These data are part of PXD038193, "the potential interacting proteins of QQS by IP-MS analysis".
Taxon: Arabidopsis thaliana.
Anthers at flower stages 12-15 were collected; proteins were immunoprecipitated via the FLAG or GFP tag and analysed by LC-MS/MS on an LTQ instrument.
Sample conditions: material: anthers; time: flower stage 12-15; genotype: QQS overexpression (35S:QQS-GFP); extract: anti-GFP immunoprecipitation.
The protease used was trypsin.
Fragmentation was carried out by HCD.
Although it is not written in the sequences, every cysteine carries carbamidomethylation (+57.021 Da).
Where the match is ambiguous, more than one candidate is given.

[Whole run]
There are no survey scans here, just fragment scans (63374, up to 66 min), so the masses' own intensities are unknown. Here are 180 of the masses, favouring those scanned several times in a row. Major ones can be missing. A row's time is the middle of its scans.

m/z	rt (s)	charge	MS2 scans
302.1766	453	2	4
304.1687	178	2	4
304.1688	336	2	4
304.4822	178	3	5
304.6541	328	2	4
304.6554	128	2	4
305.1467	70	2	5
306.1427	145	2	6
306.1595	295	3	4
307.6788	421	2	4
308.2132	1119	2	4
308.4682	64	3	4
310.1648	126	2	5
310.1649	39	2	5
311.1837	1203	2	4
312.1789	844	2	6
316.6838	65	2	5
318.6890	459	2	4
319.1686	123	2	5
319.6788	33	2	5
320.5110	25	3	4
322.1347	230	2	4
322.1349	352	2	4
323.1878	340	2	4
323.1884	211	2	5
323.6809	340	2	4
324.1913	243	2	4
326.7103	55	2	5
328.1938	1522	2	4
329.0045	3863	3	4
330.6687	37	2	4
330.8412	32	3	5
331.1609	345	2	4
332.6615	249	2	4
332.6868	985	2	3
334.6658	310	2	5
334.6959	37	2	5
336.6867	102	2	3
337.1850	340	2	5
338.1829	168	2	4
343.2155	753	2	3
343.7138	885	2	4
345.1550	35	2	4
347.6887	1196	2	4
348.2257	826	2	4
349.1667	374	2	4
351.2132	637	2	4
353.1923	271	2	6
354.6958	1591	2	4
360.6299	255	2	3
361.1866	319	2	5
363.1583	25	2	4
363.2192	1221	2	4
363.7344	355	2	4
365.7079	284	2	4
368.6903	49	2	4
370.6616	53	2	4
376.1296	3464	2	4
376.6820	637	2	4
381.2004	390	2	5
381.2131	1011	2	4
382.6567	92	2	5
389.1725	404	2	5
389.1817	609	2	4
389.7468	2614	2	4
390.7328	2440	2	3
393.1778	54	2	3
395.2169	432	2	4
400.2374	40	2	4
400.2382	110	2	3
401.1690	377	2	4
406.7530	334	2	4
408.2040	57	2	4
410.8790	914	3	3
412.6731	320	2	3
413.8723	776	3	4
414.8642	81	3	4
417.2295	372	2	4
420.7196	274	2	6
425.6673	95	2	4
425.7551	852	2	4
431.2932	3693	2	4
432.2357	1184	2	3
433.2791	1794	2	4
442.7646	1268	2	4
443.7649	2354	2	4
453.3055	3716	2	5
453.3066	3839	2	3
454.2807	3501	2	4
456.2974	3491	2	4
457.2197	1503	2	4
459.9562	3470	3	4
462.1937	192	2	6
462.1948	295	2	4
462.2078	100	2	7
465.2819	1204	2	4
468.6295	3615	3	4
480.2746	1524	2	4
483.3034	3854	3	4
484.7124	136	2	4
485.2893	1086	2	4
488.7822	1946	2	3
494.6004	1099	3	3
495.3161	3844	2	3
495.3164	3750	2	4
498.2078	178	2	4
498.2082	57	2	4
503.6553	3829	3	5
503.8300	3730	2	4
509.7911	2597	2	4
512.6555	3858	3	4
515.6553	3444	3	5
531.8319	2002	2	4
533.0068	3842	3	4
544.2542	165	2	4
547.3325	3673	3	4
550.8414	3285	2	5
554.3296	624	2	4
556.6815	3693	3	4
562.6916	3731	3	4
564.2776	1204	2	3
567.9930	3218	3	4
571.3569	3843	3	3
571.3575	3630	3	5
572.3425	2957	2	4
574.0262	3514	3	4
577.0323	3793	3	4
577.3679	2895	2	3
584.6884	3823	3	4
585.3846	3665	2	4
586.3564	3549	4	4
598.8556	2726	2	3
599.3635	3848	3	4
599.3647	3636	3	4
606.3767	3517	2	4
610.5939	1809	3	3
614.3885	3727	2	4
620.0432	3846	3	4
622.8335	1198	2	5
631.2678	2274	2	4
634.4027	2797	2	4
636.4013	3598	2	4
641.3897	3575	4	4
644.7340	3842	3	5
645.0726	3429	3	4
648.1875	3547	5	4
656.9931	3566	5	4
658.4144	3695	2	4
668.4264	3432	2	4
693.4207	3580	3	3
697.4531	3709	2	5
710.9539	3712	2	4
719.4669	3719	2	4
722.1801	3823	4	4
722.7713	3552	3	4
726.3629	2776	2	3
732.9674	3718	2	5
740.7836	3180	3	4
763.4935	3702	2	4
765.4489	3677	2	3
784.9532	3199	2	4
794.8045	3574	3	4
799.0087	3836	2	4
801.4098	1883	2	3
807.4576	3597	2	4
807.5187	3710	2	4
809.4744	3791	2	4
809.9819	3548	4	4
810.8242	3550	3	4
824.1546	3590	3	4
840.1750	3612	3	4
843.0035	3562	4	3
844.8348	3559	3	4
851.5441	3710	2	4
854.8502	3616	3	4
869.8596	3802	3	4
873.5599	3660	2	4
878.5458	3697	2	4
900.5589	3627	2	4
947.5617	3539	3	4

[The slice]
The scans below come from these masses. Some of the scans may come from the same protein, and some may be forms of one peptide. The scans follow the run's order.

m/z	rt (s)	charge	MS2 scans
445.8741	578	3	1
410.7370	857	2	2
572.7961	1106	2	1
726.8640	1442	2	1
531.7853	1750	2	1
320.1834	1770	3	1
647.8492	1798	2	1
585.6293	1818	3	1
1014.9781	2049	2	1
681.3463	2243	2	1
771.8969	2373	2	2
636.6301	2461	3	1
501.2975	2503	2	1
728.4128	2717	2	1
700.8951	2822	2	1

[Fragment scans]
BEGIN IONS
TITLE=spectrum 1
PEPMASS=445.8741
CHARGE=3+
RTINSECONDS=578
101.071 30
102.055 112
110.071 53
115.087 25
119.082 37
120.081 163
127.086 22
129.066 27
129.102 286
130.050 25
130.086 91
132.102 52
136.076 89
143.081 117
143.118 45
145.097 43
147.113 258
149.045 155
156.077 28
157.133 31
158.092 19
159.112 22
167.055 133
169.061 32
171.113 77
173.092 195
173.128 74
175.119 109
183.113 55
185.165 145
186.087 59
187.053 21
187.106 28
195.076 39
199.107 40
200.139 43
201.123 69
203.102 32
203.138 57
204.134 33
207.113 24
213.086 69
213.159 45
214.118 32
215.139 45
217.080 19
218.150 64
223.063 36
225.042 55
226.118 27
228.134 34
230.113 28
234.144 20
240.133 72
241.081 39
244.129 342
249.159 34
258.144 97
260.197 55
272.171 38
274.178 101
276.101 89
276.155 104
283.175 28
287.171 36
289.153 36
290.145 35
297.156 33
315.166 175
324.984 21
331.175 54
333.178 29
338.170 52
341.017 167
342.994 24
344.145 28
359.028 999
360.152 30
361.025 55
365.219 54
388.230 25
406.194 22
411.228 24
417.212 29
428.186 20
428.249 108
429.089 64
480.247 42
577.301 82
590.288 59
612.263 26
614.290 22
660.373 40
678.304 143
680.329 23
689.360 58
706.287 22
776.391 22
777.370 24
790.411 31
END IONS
Plausible peptides: {"EEEKNEPDFAK": "secure, 99%"}
From: Phosphoglycerate kinase 2, chloroplastic (At1g56190, P50318)
Explained peaks:
ion	m/z
y1-18	129.102
y1	147.113
immonium F	120.081
a1	102.055
y1-17	130.086
y5	577.301
y2-17	201.123
y2	218.150
y3^2	183.113
y3	365.219
y2-18	200.139
y4	480.247
b2-18	241.081
y5^2	289.153
b5-18	612.263

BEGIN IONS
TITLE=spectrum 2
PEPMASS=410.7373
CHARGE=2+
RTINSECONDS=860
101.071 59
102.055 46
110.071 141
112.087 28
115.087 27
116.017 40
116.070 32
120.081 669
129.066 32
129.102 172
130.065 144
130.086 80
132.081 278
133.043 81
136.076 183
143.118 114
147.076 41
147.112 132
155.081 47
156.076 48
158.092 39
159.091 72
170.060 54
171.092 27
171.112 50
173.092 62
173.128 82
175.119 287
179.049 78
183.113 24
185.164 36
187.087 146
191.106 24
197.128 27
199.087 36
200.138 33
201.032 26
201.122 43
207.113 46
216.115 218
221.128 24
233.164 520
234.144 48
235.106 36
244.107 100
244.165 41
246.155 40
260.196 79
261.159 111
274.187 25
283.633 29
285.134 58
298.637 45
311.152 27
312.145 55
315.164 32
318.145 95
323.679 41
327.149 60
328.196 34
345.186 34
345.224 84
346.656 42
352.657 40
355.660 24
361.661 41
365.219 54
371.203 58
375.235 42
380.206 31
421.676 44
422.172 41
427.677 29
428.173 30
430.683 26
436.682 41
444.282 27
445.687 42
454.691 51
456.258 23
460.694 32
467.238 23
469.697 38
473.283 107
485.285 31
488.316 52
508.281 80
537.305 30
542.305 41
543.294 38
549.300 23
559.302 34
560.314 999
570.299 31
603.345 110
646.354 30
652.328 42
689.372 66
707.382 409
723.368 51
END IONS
Plausible peptides: {"IFSQVAR": "secure, 99%"}
From: Serine/threonine protein phosphatase 2A regulatory subunit B''beta (B''BETA, Q5QIT3) (or a close relative)
Explained peaks:
ion	m/z
y5	560.314
immonium F	120.081
a2	233.164
y6	707.382
y1	175.119
int VA-28	143.118
b2	261.159
y4	473.283
y3	345.224
y6-18	689.372
immonium Q	101.071
int VA	171.112
int FS-28	207.113
y5-18	542.305
y2	246.155
y1-17	158.092
int FS	235.106
y6-18^2	345.186
y3-17	328.196
int SQV	315.164
b6	646.354
immonium R-17	112.087
y4-17	456.258

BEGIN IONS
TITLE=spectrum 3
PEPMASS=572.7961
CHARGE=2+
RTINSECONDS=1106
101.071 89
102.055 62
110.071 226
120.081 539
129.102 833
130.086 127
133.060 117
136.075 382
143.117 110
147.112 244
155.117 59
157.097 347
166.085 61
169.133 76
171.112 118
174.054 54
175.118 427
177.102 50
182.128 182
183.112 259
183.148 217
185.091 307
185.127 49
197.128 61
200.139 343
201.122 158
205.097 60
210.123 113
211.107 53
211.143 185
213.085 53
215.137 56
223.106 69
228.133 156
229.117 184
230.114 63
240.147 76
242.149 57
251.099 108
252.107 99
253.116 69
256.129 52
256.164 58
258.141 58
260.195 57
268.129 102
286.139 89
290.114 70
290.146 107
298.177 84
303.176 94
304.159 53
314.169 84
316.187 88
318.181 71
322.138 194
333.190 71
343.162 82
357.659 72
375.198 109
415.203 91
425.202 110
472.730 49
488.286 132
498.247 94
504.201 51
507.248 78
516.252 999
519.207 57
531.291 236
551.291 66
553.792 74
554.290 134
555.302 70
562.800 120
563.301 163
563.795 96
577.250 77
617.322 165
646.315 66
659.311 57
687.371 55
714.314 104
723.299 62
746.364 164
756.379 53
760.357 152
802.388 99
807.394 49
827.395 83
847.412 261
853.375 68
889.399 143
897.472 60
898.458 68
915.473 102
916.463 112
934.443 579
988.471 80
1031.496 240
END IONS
Plausible peptides: {"IPSTEEIAER": "secure, 99%"}
From: 5-methyltetrahydropteroyltriglutamate--homocysteine methyltransferase 3, chloroplastic (MS3, Q0WNZ5)
Explained peaks:
ion	m/z
y9^2	516.252
y8	934.443
y1	175.118
y7	847.412
y9	1031.496
a2	183.148
b2	211.143
y5	617.322
y6	746.364
y4	488.286
y3	375.198
int PST-18	268.129
y7-18^2	415.203
int PST	286.139
b3	298.177
int EIA	314.169
y9-18^2	507.248
immonium E	102.055
y2	304.159
Likely also present: GVVENDPTWK (2+), giving y1 147.112, b2 157.097, b3 256.164, y2 333.190, y4 531.291, y5 646.315, y6 760.357, y7 889.399, y8 988.471

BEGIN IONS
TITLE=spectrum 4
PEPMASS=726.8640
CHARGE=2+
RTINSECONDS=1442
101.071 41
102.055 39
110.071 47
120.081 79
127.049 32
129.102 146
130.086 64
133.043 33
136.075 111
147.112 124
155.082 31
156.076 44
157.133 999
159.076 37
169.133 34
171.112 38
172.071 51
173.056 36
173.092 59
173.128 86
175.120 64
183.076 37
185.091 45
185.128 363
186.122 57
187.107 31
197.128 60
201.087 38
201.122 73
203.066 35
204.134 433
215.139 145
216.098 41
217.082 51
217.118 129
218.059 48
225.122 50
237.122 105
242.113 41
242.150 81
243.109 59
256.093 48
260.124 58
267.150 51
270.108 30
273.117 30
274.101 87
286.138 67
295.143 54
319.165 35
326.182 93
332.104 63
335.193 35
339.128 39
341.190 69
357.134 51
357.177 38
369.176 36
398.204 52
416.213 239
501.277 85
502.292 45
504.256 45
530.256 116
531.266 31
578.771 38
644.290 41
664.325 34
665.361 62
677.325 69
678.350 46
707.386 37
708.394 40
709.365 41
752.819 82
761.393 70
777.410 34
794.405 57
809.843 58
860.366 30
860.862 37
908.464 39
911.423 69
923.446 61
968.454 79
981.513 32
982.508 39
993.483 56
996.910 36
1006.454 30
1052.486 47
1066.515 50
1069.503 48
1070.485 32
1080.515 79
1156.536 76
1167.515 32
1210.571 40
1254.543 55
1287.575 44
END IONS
Plausible peptides: {"ELGSGTFGTVYHGK": "probable, 90%"}
From: RAF-like serine/threonine-protein kinase 24 (RAF24, O64768) (or a close relative)
Explained peaks:
ion	m/z
y2	204.134
y1-18	129.102
a2	215.139
y1	147.112
immonium Y	136.075
immonium F	120.081
y7	761.393
y3	341.190
y1-17	130.086
y2-18	186.122
y10	1066.515
b2-18	225.122
immonium H	110.071
y4	504.256
y12	1210.571
y8	908.464
a1	102.055
b4-18	369.176
y2-17	187.107

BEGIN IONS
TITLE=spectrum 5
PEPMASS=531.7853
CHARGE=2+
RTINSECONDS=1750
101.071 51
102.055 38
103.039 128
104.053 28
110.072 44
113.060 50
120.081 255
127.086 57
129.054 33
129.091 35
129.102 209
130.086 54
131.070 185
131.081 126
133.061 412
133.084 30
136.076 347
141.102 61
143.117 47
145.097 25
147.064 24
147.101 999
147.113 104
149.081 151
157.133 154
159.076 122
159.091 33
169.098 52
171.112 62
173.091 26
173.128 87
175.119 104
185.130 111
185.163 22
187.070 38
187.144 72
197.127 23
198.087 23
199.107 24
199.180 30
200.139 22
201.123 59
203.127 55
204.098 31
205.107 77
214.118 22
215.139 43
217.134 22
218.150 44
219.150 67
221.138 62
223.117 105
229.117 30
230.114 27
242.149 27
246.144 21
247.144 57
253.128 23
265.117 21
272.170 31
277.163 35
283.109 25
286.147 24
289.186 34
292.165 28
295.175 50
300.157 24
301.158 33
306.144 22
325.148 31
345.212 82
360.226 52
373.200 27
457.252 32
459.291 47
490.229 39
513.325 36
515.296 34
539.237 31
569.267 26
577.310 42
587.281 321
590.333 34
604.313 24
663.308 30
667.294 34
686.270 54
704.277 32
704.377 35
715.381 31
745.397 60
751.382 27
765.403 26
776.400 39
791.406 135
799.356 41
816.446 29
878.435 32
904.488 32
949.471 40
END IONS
Plausible peptides: {"SALSNMVAAAK": "probable, 90%"}
From: 5-methyltetrahydropteroyltriglutamate--homocysteine methyltransferase 3, chloroplastic (MS3, Q0WNZ5)
Explained peaks:
ion	m/z
y1-18	129.102
y8	791.406
a2	131.081
b2	159.076
y1	147.113
y2-17	201.123
y1-17	130.086
y4	360.226
y5	459.291
y2	218.150
y7	704.377
y3	289.186
y6	590.333
y9	904.488
immonium M	104.053
y2-18	200.139

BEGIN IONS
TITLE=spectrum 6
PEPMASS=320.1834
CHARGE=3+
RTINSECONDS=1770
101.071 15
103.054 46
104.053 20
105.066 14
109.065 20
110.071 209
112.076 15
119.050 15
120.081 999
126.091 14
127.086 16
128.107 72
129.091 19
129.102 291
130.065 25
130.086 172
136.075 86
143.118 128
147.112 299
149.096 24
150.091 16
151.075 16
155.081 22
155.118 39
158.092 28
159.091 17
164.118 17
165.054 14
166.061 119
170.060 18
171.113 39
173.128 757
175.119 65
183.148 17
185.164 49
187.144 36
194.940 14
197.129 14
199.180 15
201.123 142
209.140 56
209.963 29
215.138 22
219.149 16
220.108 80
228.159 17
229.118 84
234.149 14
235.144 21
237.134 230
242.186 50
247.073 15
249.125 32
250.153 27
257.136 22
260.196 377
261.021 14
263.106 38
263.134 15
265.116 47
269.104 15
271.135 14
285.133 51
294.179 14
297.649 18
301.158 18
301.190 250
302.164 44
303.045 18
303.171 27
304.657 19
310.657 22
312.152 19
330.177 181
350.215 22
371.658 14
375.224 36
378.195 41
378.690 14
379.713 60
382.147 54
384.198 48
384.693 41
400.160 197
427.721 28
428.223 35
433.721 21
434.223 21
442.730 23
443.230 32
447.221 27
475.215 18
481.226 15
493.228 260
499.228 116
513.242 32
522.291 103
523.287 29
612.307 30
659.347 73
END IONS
Plausible peptides: {"SIVHFDLK": "secure, 99%"}
From: RAF-like serine/threonine-protein kinase 24 (RAF24, O64768)
Explained peaks:
ion	m/z
immonium F	120.081
a2	173.128
y2	260.196
y1	147.112
y1-18	129.102
int VH	237.134
immonium H	110.071
int HFD	400.160
y5^2	330.177
y1-17	130.086
b2	201.123
int VHFD	499.228
y4	522.291
int DL	229.118
y5	659.347
y6^2	379.713
int VH-28	209.140
int HF	285.133
y2-18	242.186
y3	375.224
int HFDL	513.242
int IVH	350.215

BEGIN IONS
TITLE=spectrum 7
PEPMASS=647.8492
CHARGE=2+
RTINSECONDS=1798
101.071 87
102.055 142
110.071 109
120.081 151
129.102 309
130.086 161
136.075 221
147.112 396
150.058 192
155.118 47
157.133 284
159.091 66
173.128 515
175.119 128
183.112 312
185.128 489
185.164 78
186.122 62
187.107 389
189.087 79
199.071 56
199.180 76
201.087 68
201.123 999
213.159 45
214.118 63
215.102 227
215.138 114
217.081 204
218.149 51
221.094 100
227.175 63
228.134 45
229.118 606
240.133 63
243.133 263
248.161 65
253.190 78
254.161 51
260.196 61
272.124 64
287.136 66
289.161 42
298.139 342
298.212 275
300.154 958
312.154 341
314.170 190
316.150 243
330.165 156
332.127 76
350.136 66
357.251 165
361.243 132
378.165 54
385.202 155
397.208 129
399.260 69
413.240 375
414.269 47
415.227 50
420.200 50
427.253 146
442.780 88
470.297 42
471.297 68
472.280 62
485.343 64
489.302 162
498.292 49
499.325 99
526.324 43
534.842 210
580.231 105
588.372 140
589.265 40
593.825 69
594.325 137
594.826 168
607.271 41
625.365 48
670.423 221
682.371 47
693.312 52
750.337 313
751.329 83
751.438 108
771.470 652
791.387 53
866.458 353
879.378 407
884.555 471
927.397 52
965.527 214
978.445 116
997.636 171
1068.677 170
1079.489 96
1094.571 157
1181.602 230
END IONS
Plausible peptides: {"ISEVDYVQTIK": "secure, 99%"}
From: 5-methyltetrahydropteroyltriglutamate--homocysteine methyltransferase 3, chloroplastic (MS3, Q0WNZ5)
Explained peaks:
ion	m/z
b2	201.123
a2	173.128
y1	147.112
y7	866.458
int SEV-18	298.139
b3-18	312.154
b2-18	183.112
y1-18	129.102
int SEV	316.150
y10	1181.602
immonium Y	136.075
y8	965.527
y4	489.302
y1-17	130.086
y9	1094.571
b3	330.165
immonium E	102.055
y5	588.372
y3	361.243
y6	751.438
immonium Q	101.071
y4-17	472.280
y2	260.196
int VDY	378.165

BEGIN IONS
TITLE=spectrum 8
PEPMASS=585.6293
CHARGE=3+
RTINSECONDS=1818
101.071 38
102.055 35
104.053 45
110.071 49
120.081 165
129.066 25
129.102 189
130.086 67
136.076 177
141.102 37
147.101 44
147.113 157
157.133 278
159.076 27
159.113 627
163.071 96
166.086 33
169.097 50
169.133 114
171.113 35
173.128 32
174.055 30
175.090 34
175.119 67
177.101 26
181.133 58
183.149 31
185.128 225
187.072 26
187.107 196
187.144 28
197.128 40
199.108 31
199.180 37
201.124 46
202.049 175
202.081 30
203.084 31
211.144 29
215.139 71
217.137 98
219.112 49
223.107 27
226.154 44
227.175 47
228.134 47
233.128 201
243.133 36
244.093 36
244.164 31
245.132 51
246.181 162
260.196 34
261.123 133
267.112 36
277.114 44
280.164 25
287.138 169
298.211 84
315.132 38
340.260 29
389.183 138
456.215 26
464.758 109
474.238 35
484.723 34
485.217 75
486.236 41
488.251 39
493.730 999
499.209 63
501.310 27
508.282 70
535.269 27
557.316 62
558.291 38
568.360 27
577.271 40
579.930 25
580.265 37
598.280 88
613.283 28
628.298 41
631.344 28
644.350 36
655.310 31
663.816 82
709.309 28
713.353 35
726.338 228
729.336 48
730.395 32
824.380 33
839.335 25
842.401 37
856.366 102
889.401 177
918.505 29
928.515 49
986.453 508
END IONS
Plausible peptides: {"ALLMAGENLENHTDVK": "secure, 99%"}
From: Farnesyl pyrophosphate synthase 2 (FPS2, Q43315)
Explained peaks:
ion	m/z
a2	157.133
b2	185.128
y1-18	129.102
y2	246.181
y1	147.113
b3	298.211
y12^2	663.816
y1-17	130.086
b6	557.316
immonium H	110.071
y13^2	729.336
immonium M	104.053
y11^2	628.298
y7	842.401
y6	713.353
immonium E	102.055
y7-18	824.380
y12-17^2	655.310
y9^2	535.269

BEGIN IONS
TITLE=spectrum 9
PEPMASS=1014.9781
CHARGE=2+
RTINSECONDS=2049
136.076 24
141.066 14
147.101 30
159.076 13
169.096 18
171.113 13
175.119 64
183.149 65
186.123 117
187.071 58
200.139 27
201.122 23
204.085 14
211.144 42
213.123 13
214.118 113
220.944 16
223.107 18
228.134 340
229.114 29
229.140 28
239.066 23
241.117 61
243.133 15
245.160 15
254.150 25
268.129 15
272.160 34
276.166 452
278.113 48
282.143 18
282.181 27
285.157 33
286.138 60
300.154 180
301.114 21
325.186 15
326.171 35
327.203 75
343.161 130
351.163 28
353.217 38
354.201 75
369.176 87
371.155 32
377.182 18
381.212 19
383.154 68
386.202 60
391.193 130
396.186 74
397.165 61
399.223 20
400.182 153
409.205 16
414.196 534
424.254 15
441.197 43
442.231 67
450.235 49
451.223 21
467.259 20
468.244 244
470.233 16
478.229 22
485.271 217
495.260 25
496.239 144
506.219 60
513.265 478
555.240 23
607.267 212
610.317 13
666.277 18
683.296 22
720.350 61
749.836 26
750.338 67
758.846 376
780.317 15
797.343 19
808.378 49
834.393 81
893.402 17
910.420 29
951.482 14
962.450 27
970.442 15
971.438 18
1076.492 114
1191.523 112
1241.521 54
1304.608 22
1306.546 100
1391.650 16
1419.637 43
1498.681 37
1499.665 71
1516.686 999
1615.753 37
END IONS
Plausible peptides: {"ADLNVPLDDNQNITDDTR": "secure, 99%"}
From: Phosphoglycerate kinase 2, chloroplastic (At1g56190, P50318)
Explained peaks:
ion	m/z
y13	1516.686
b4	414.196
b5	513.265
y2	276.166
y13^2	758.846
int LN	228.134
a5	485.271
y5	607.267
b3	300.154
b5-17	496.239
y3	391.193
int DLN	343.161
int NV-28	186.123
y9	1076.492
int NV	214.118
y10	1191.523
y11	1306.546
y7	834.393
int LNV	327.203
b4-18	396.186
y13-17	1499.665
int DLNV	442.231
y13-17^2	750.338
int PL-28	183.149
y1	175.119
y6	720.350
a4	386.202
y4	506.219
b2	187.071
y14^2	808.378
int PLDD	441.197
y12	1419.637
int PL	211.144
y14	1615.753
y13-18	1498.681
int PLD	326.171
a3	272.160
int LN-28	200.139
y8	962.450
y13-18^2	749.836
b5-18	495.260
int PLDDN	555.240
int PLDDNQ	683.296
b3-18	282.143
int NQNI	470.233
y17-18^2	970.442
int LNVP	424.254
a2	159.076
b6	610.317

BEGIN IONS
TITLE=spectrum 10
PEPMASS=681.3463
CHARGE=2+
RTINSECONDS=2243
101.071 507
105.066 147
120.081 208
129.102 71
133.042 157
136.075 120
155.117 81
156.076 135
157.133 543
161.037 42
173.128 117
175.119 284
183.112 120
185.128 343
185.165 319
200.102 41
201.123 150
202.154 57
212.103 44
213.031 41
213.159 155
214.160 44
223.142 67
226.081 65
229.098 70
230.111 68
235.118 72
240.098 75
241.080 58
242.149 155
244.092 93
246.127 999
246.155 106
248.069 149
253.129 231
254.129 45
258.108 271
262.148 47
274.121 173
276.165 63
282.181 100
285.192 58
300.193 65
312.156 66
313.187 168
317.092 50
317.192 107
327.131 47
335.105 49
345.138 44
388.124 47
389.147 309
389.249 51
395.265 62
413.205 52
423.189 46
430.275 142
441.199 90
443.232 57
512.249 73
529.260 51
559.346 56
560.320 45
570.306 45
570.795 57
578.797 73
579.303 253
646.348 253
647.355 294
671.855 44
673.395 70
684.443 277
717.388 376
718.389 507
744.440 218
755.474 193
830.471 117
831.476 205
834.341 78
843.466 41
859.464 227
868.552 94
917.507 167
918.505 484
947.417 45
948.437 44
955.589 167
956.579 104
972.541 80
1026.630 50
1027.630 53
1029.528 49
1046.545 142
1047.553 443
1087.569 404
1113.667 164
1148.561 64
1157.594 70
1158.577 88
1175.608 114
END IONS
Plausible peptides: {"CIDLDANGIITR selected as M+1": "probable, 90%"}
From: Serine/threonine protein phosphatase 2A regulatory subunit B''beta (B''BETA, Q5QIT3) (or a close relative)
Explained peaks:
ion	m/z
a2	246.127
y10	1087.569
b3	389.147
y1	175.119
y8	859.464
y7	744.440
b2	274.121
a1	133.042
y9	972.541
y6	673.395
y2	276.165
y3	389.249

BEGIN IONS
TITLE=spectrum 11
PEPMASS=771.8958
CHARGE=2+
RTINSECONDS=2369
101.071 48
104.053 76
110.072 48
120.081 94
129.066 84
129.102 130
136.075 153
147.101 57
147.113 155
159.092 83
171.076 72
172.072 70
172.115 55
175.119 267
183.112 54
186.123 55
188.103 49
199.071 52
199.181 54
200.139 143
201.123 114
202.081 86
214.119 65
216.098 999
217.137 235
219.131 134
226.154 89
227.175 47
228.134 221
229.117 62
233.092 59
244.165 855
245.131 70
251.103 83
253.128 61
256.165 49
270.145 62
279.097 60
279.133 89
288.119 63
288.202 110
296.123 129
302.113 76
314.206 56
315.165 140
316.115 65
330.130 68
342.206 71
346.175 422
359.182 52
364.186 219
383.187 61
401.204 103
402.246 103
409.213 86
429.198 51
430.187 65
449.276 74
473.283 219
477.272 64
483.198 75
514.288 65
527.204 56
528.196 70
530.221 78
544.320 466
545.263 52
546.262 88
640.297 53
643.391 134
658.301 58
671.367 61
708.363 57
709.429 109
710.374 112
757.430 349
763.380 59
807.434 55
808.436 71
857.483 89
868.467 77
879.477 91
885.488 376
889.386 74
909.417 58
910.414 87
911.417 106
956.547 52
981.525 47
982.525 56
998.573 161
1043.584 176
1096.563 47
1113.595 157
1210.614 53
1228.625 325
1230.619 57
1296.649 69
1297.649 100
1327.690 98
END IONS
Plausible peptides: {"TNVDDLQNVAANLR": "secure, 99%"}
From: 5-methyltetrahydropteroyltriglutamate--homocysteine methyltransferase 3, chloroplastic (MS3, Q0WNZ5)
Explained peaks:
ion	m/z
b2	216.098
y5	544.320
y8	885.488
y7	757.430
y11	1228.625
y1	175.119
y4	473.283
y9	998.573
y10	1113.595
b3	315.165
y6	643.391
y2	288.202
y3	402.246
y12	1327.690
y8-17	868.467
b5-17	528.196
int VDD	330.130
parent-17^2	763.380
b6	658.301
b5-18	527.204
b6-18	640.297
y11-18	1210.614
b2-17	199.071
a2	188.103
immonium Q	101.071
y10-17	1096.563

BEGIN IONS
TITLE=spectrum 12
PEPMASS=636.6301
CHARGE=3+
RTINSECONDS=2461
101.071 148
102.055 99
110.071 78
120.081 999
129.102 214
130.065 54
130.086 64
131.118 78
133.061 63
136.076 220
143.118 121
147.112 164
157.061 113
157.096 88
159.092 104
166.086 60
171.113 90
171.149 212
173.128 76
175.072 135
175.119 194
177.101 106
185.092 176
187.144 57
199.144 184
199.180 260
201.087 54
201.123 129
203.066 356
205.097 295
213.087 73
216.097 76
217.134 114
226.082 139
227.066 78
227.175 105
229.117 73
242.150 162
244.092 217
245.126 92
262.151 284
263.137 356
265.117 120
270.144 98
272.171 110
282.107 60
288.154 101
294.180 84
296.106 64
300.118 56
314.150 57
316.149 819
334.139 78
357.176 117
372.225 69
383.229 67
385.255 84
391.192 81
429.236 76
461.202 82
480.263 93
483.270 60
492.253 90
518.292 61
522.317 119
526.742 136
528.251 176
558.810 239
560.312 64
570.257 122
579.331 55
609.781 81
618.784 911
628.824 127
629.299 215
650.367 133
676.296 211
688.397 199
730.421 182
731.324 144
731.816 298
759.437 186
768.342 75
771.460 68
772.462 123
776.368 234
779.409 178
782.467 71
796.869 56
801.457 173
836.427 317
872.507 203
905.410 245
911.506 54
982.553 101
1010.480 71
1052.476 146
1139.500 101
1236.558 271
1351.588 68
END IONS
Plausible peptides: {"SDLLQDPSFEFTHESR": "secure, 99%"}
From: Farnesyl pyrophosphate synthase 2 (FPS2, Q43315)
Explained peaks:
ion	m/z
immonium F	120.081
y10^2	618.784
b3	316.149
b2	203.066
y12-17^2	731.816
y2	262.151
y10	1236.558
int LL-28	199.180
y7	905.410
y6	776.368
int QD	244.092
y5	629.299
y11^2	676.296
y1	175.119
y4	528.251
int PS	185.092
int LQ	242.150
immonium Q	101.071
y8	1052.476
y12-18^2	731.324
y8^2	526.742
a2	175.072
int DL-28	201.123
y9^2	570.257
int LQD	357.176
int LL	227.175
y9	1139.500
a3	288.154
immonium E	102.055
y2-17	245.126
int PS-28	157.096
int PSFE	461.202
y10-18^2	609.781
y3	391.192
immonium H	110.071
b4	429.236
int QD-28	216.097
int DP	213.087
int DL	229.117
y11	1351.588
int DPS-18	282.107
int DPS	300.118
y13^2	796.869

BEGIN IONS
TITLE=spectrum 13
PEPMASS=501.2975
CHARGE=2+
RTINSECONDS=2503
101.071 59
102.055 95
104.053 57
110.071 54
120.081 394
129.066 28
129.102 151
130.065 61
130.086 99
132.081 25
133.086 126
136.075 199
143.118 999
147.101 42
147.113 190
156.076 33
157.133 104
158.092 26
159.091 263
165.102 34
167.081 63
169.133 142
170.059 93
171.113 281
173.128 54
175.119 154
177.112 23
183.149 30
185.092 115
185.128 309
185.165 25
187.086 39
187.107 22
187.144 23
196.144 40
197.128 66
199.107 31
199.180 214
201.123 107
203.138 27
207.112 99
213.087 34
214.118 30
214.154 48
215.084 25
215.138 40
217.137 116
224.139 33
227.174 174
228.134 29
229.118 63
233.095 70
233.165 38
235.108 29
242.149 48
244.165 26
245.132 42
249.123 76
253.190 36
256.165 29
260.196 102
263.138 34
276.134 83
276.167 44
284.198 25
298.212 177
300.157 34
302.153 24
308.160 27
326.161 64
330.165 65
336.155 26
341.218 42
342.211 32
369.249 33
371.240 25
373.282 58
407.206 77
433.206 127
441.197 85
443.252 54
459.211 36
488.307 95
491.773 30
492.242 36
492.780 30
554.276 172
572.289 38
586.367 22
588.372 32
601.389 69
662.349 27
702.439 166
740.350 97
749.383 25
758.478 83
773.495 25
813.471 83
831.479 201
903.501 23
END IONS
Plausible peptides: {"GLETLDLIK": "secure, 99%"}
From: 5-methyltetrahydropteroyltriglutamate--homocysteine methyltransferase 3, chloroplastic (MS3, Q0WNZ5)
Explained peaks:
ion	m/z
a2	143.118
b2	171.113
y7	831.479
y1	147.113
y6	702.439
y1-18	129.102
y2	260.196
y1-17	130.086
immonium E	102.055
y4	488.307
y7-18	813.471
y5	601.389
int TLD	330.165
y3	373.282
int TLDL	443.252
int ETLD	459.211
b3	300.157
parent-17^2	492.780

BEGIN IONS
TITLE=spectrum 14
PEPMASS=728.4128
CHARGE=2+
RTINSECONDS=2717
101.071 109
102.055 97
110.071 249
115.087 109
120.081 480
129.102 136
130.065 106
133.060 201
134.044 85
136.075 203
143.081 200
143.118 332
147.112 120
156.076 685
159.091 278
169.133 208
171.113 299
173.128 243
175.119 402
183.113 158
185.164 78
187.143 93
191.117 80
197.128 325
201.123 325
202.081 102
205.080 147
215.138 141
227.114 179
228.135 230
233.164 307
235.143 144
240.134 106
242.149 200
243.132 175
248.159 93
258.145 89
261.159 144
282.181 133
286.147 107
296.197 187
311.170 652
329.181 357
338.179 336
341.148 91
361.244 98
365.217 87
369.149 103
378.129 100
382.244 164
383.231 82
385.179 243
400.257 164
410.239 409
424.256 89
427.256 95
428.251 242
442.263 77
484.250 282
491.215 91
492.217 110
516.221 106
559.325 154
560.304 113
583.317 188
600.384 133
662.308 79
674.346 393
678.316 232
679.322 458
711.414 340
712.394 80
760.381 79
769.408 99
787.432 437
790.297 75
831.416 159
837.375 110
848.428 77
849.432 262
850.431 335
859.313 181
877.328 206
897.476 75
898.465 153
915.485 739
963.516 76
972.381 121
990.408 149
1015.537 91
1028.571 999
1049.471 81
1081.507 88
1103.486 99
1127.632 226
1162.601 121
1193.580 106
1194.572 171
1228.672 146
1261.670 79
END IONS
Plausible peptides: {"AGVTVIQIDEAALR": "secure, 99%"}
From: 5-methyltetrahydropteroyltriglutamate--homocysteine methyltransferase 3, chloroplastic (MS3, Q0WNZ5)
Explained peaks:
ion	m/z
y9	1028.571
y8	915.485
b4-18	311.170
y7	787.432
b5-18	410.239
y1	175.119
y6	674.346
b4	329.181
b5	428.251
b3	228.135
y10	1127.632
a5	400.257
y5	559.325
y8-17	898.465
y11	1228.672
a2	101.071
int GVT-18	240.134
y7-18	769.408
immonium E	102.055
int GVT	258.145
int TVIQ	442.263
y8-18	897.476

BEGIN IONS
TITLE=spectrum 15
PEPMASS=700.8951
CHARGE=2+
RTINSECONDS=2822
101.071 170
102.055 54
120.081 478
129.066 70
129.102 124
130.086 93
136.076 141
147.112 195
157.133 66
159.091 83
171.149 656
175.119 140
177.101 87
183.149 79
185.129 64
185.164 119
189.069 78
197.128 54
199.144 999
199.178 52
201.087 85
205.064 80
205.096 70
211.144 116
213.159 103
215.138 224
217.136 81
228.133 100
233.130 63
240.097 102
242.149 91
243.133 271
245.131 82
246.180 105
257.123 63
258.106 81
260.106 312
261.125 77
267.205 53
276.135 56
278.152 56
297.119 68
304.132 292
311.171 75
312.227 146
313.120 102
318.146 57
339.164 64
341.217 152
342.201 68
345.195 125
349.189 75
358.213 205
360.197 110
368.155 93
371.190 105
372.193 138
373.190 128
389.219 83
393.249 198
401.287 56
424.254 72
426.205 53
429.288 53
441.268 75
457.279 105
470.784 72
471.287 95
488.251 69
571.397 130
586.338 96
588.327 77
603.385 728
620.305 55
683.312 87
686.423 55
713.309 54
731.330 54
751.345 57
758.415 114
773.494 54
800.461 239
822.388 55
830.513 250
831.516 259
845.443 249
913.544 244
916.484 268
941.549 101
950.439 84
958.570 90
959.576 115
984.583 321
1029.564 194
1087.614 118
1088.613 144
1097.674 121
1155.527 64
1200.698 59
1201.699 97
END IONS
Plausible peptides: {"VGM(+15.99)IAINDGILLR": "probable, 90%"}
From: Farnesyl pyrophosphate synthase 2 (FPS2, Q43315)
Explained peaks:
ion	m/z
y9	984.583
b3	304.132
y8	913.544
y7	800.461
y1	175.119
y5	571.397
a2	129.102
y10	1097.674
y8^2	457.279
b5-64	424.254
b5	488.251
a3	276.135
y3	401.287
y6	686.423

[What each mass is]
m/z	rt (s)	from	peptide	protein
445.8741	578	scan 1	EEEKNEPDFAK	At1g56190
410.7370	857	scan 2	IFSQVAR	B''BETA (or a close relative)
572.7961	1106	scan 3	IPSTEEIAER	MS3
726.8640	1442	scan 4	ELGSGTFGTVYHGK	RAF24 (or a close relative)
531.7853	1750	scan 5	SALSNMVAAAK	MS3
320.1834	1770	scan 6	SIVHFDLK	RAF24
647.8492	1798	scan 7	ISEVDYVQTIK	MS3
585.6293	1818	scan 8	ALLMAGENLENHTDVK	FPS2
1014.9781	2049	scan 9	ADLNVPLDDNQNITDDTR	At1g56190
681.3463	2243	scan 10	CIDLDANGIITR selected as M+1	B''BETA (or a close relative)
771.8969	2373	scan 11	TNVDDLQNVAANLR	MS3
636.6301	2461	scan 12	SDLLQDPSFEFTHESR	FPS2
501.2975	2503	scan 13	GLETLDLIK	MS3
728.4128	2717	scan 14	AGVTVIQIDEAALR	MS3
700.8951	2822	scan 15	VGM(+15.99)IAINDGILLR	FPS2

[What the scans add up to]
- Scans 1 and 9: 2 peptides of Phosphoglycerate kinase 2, chloroplastic (At1g56190, P50318). These scans cover residues 96-113 and 198-208 of its 478 residues.
- Scans 2 and 10: 2 peptides of Serine/threonine protein phosphatase 2A regulatory subunit B''beta (B''BETA, Q5QIT3). These scans cover residues 355-361 and 398-409 of its 536 residues. Each could also come from a close relative.
- Scans 3, 5, 7, 11, 13 and 14: 6 peptides of 5-methyltetrahydropteroyltriglutamate--homocysteine methyltransferase 3, chloroplastic (MS3, Q0WNZ5). These scans cover residues 77-90, 319-327, 506-516, 645-658, 753-762 and 793-803 of its 812 residues.
- Scans 4 and 6: 2 peptides of RAF-like serine/threonine-protein kinase 24 (RAF24, O64768). These scans cover residues 979-992 and 1097-1104 of its 1257 residues. 1 of the peptides could also come from a close relative.
- Scans 8, 12 and 15: 3 peptides of Farnesyl pyrophosphate synthase 2 (FPS2, Q43315). These scans cover residues 17-32, 114-126 and 203-218 of its 342 residues.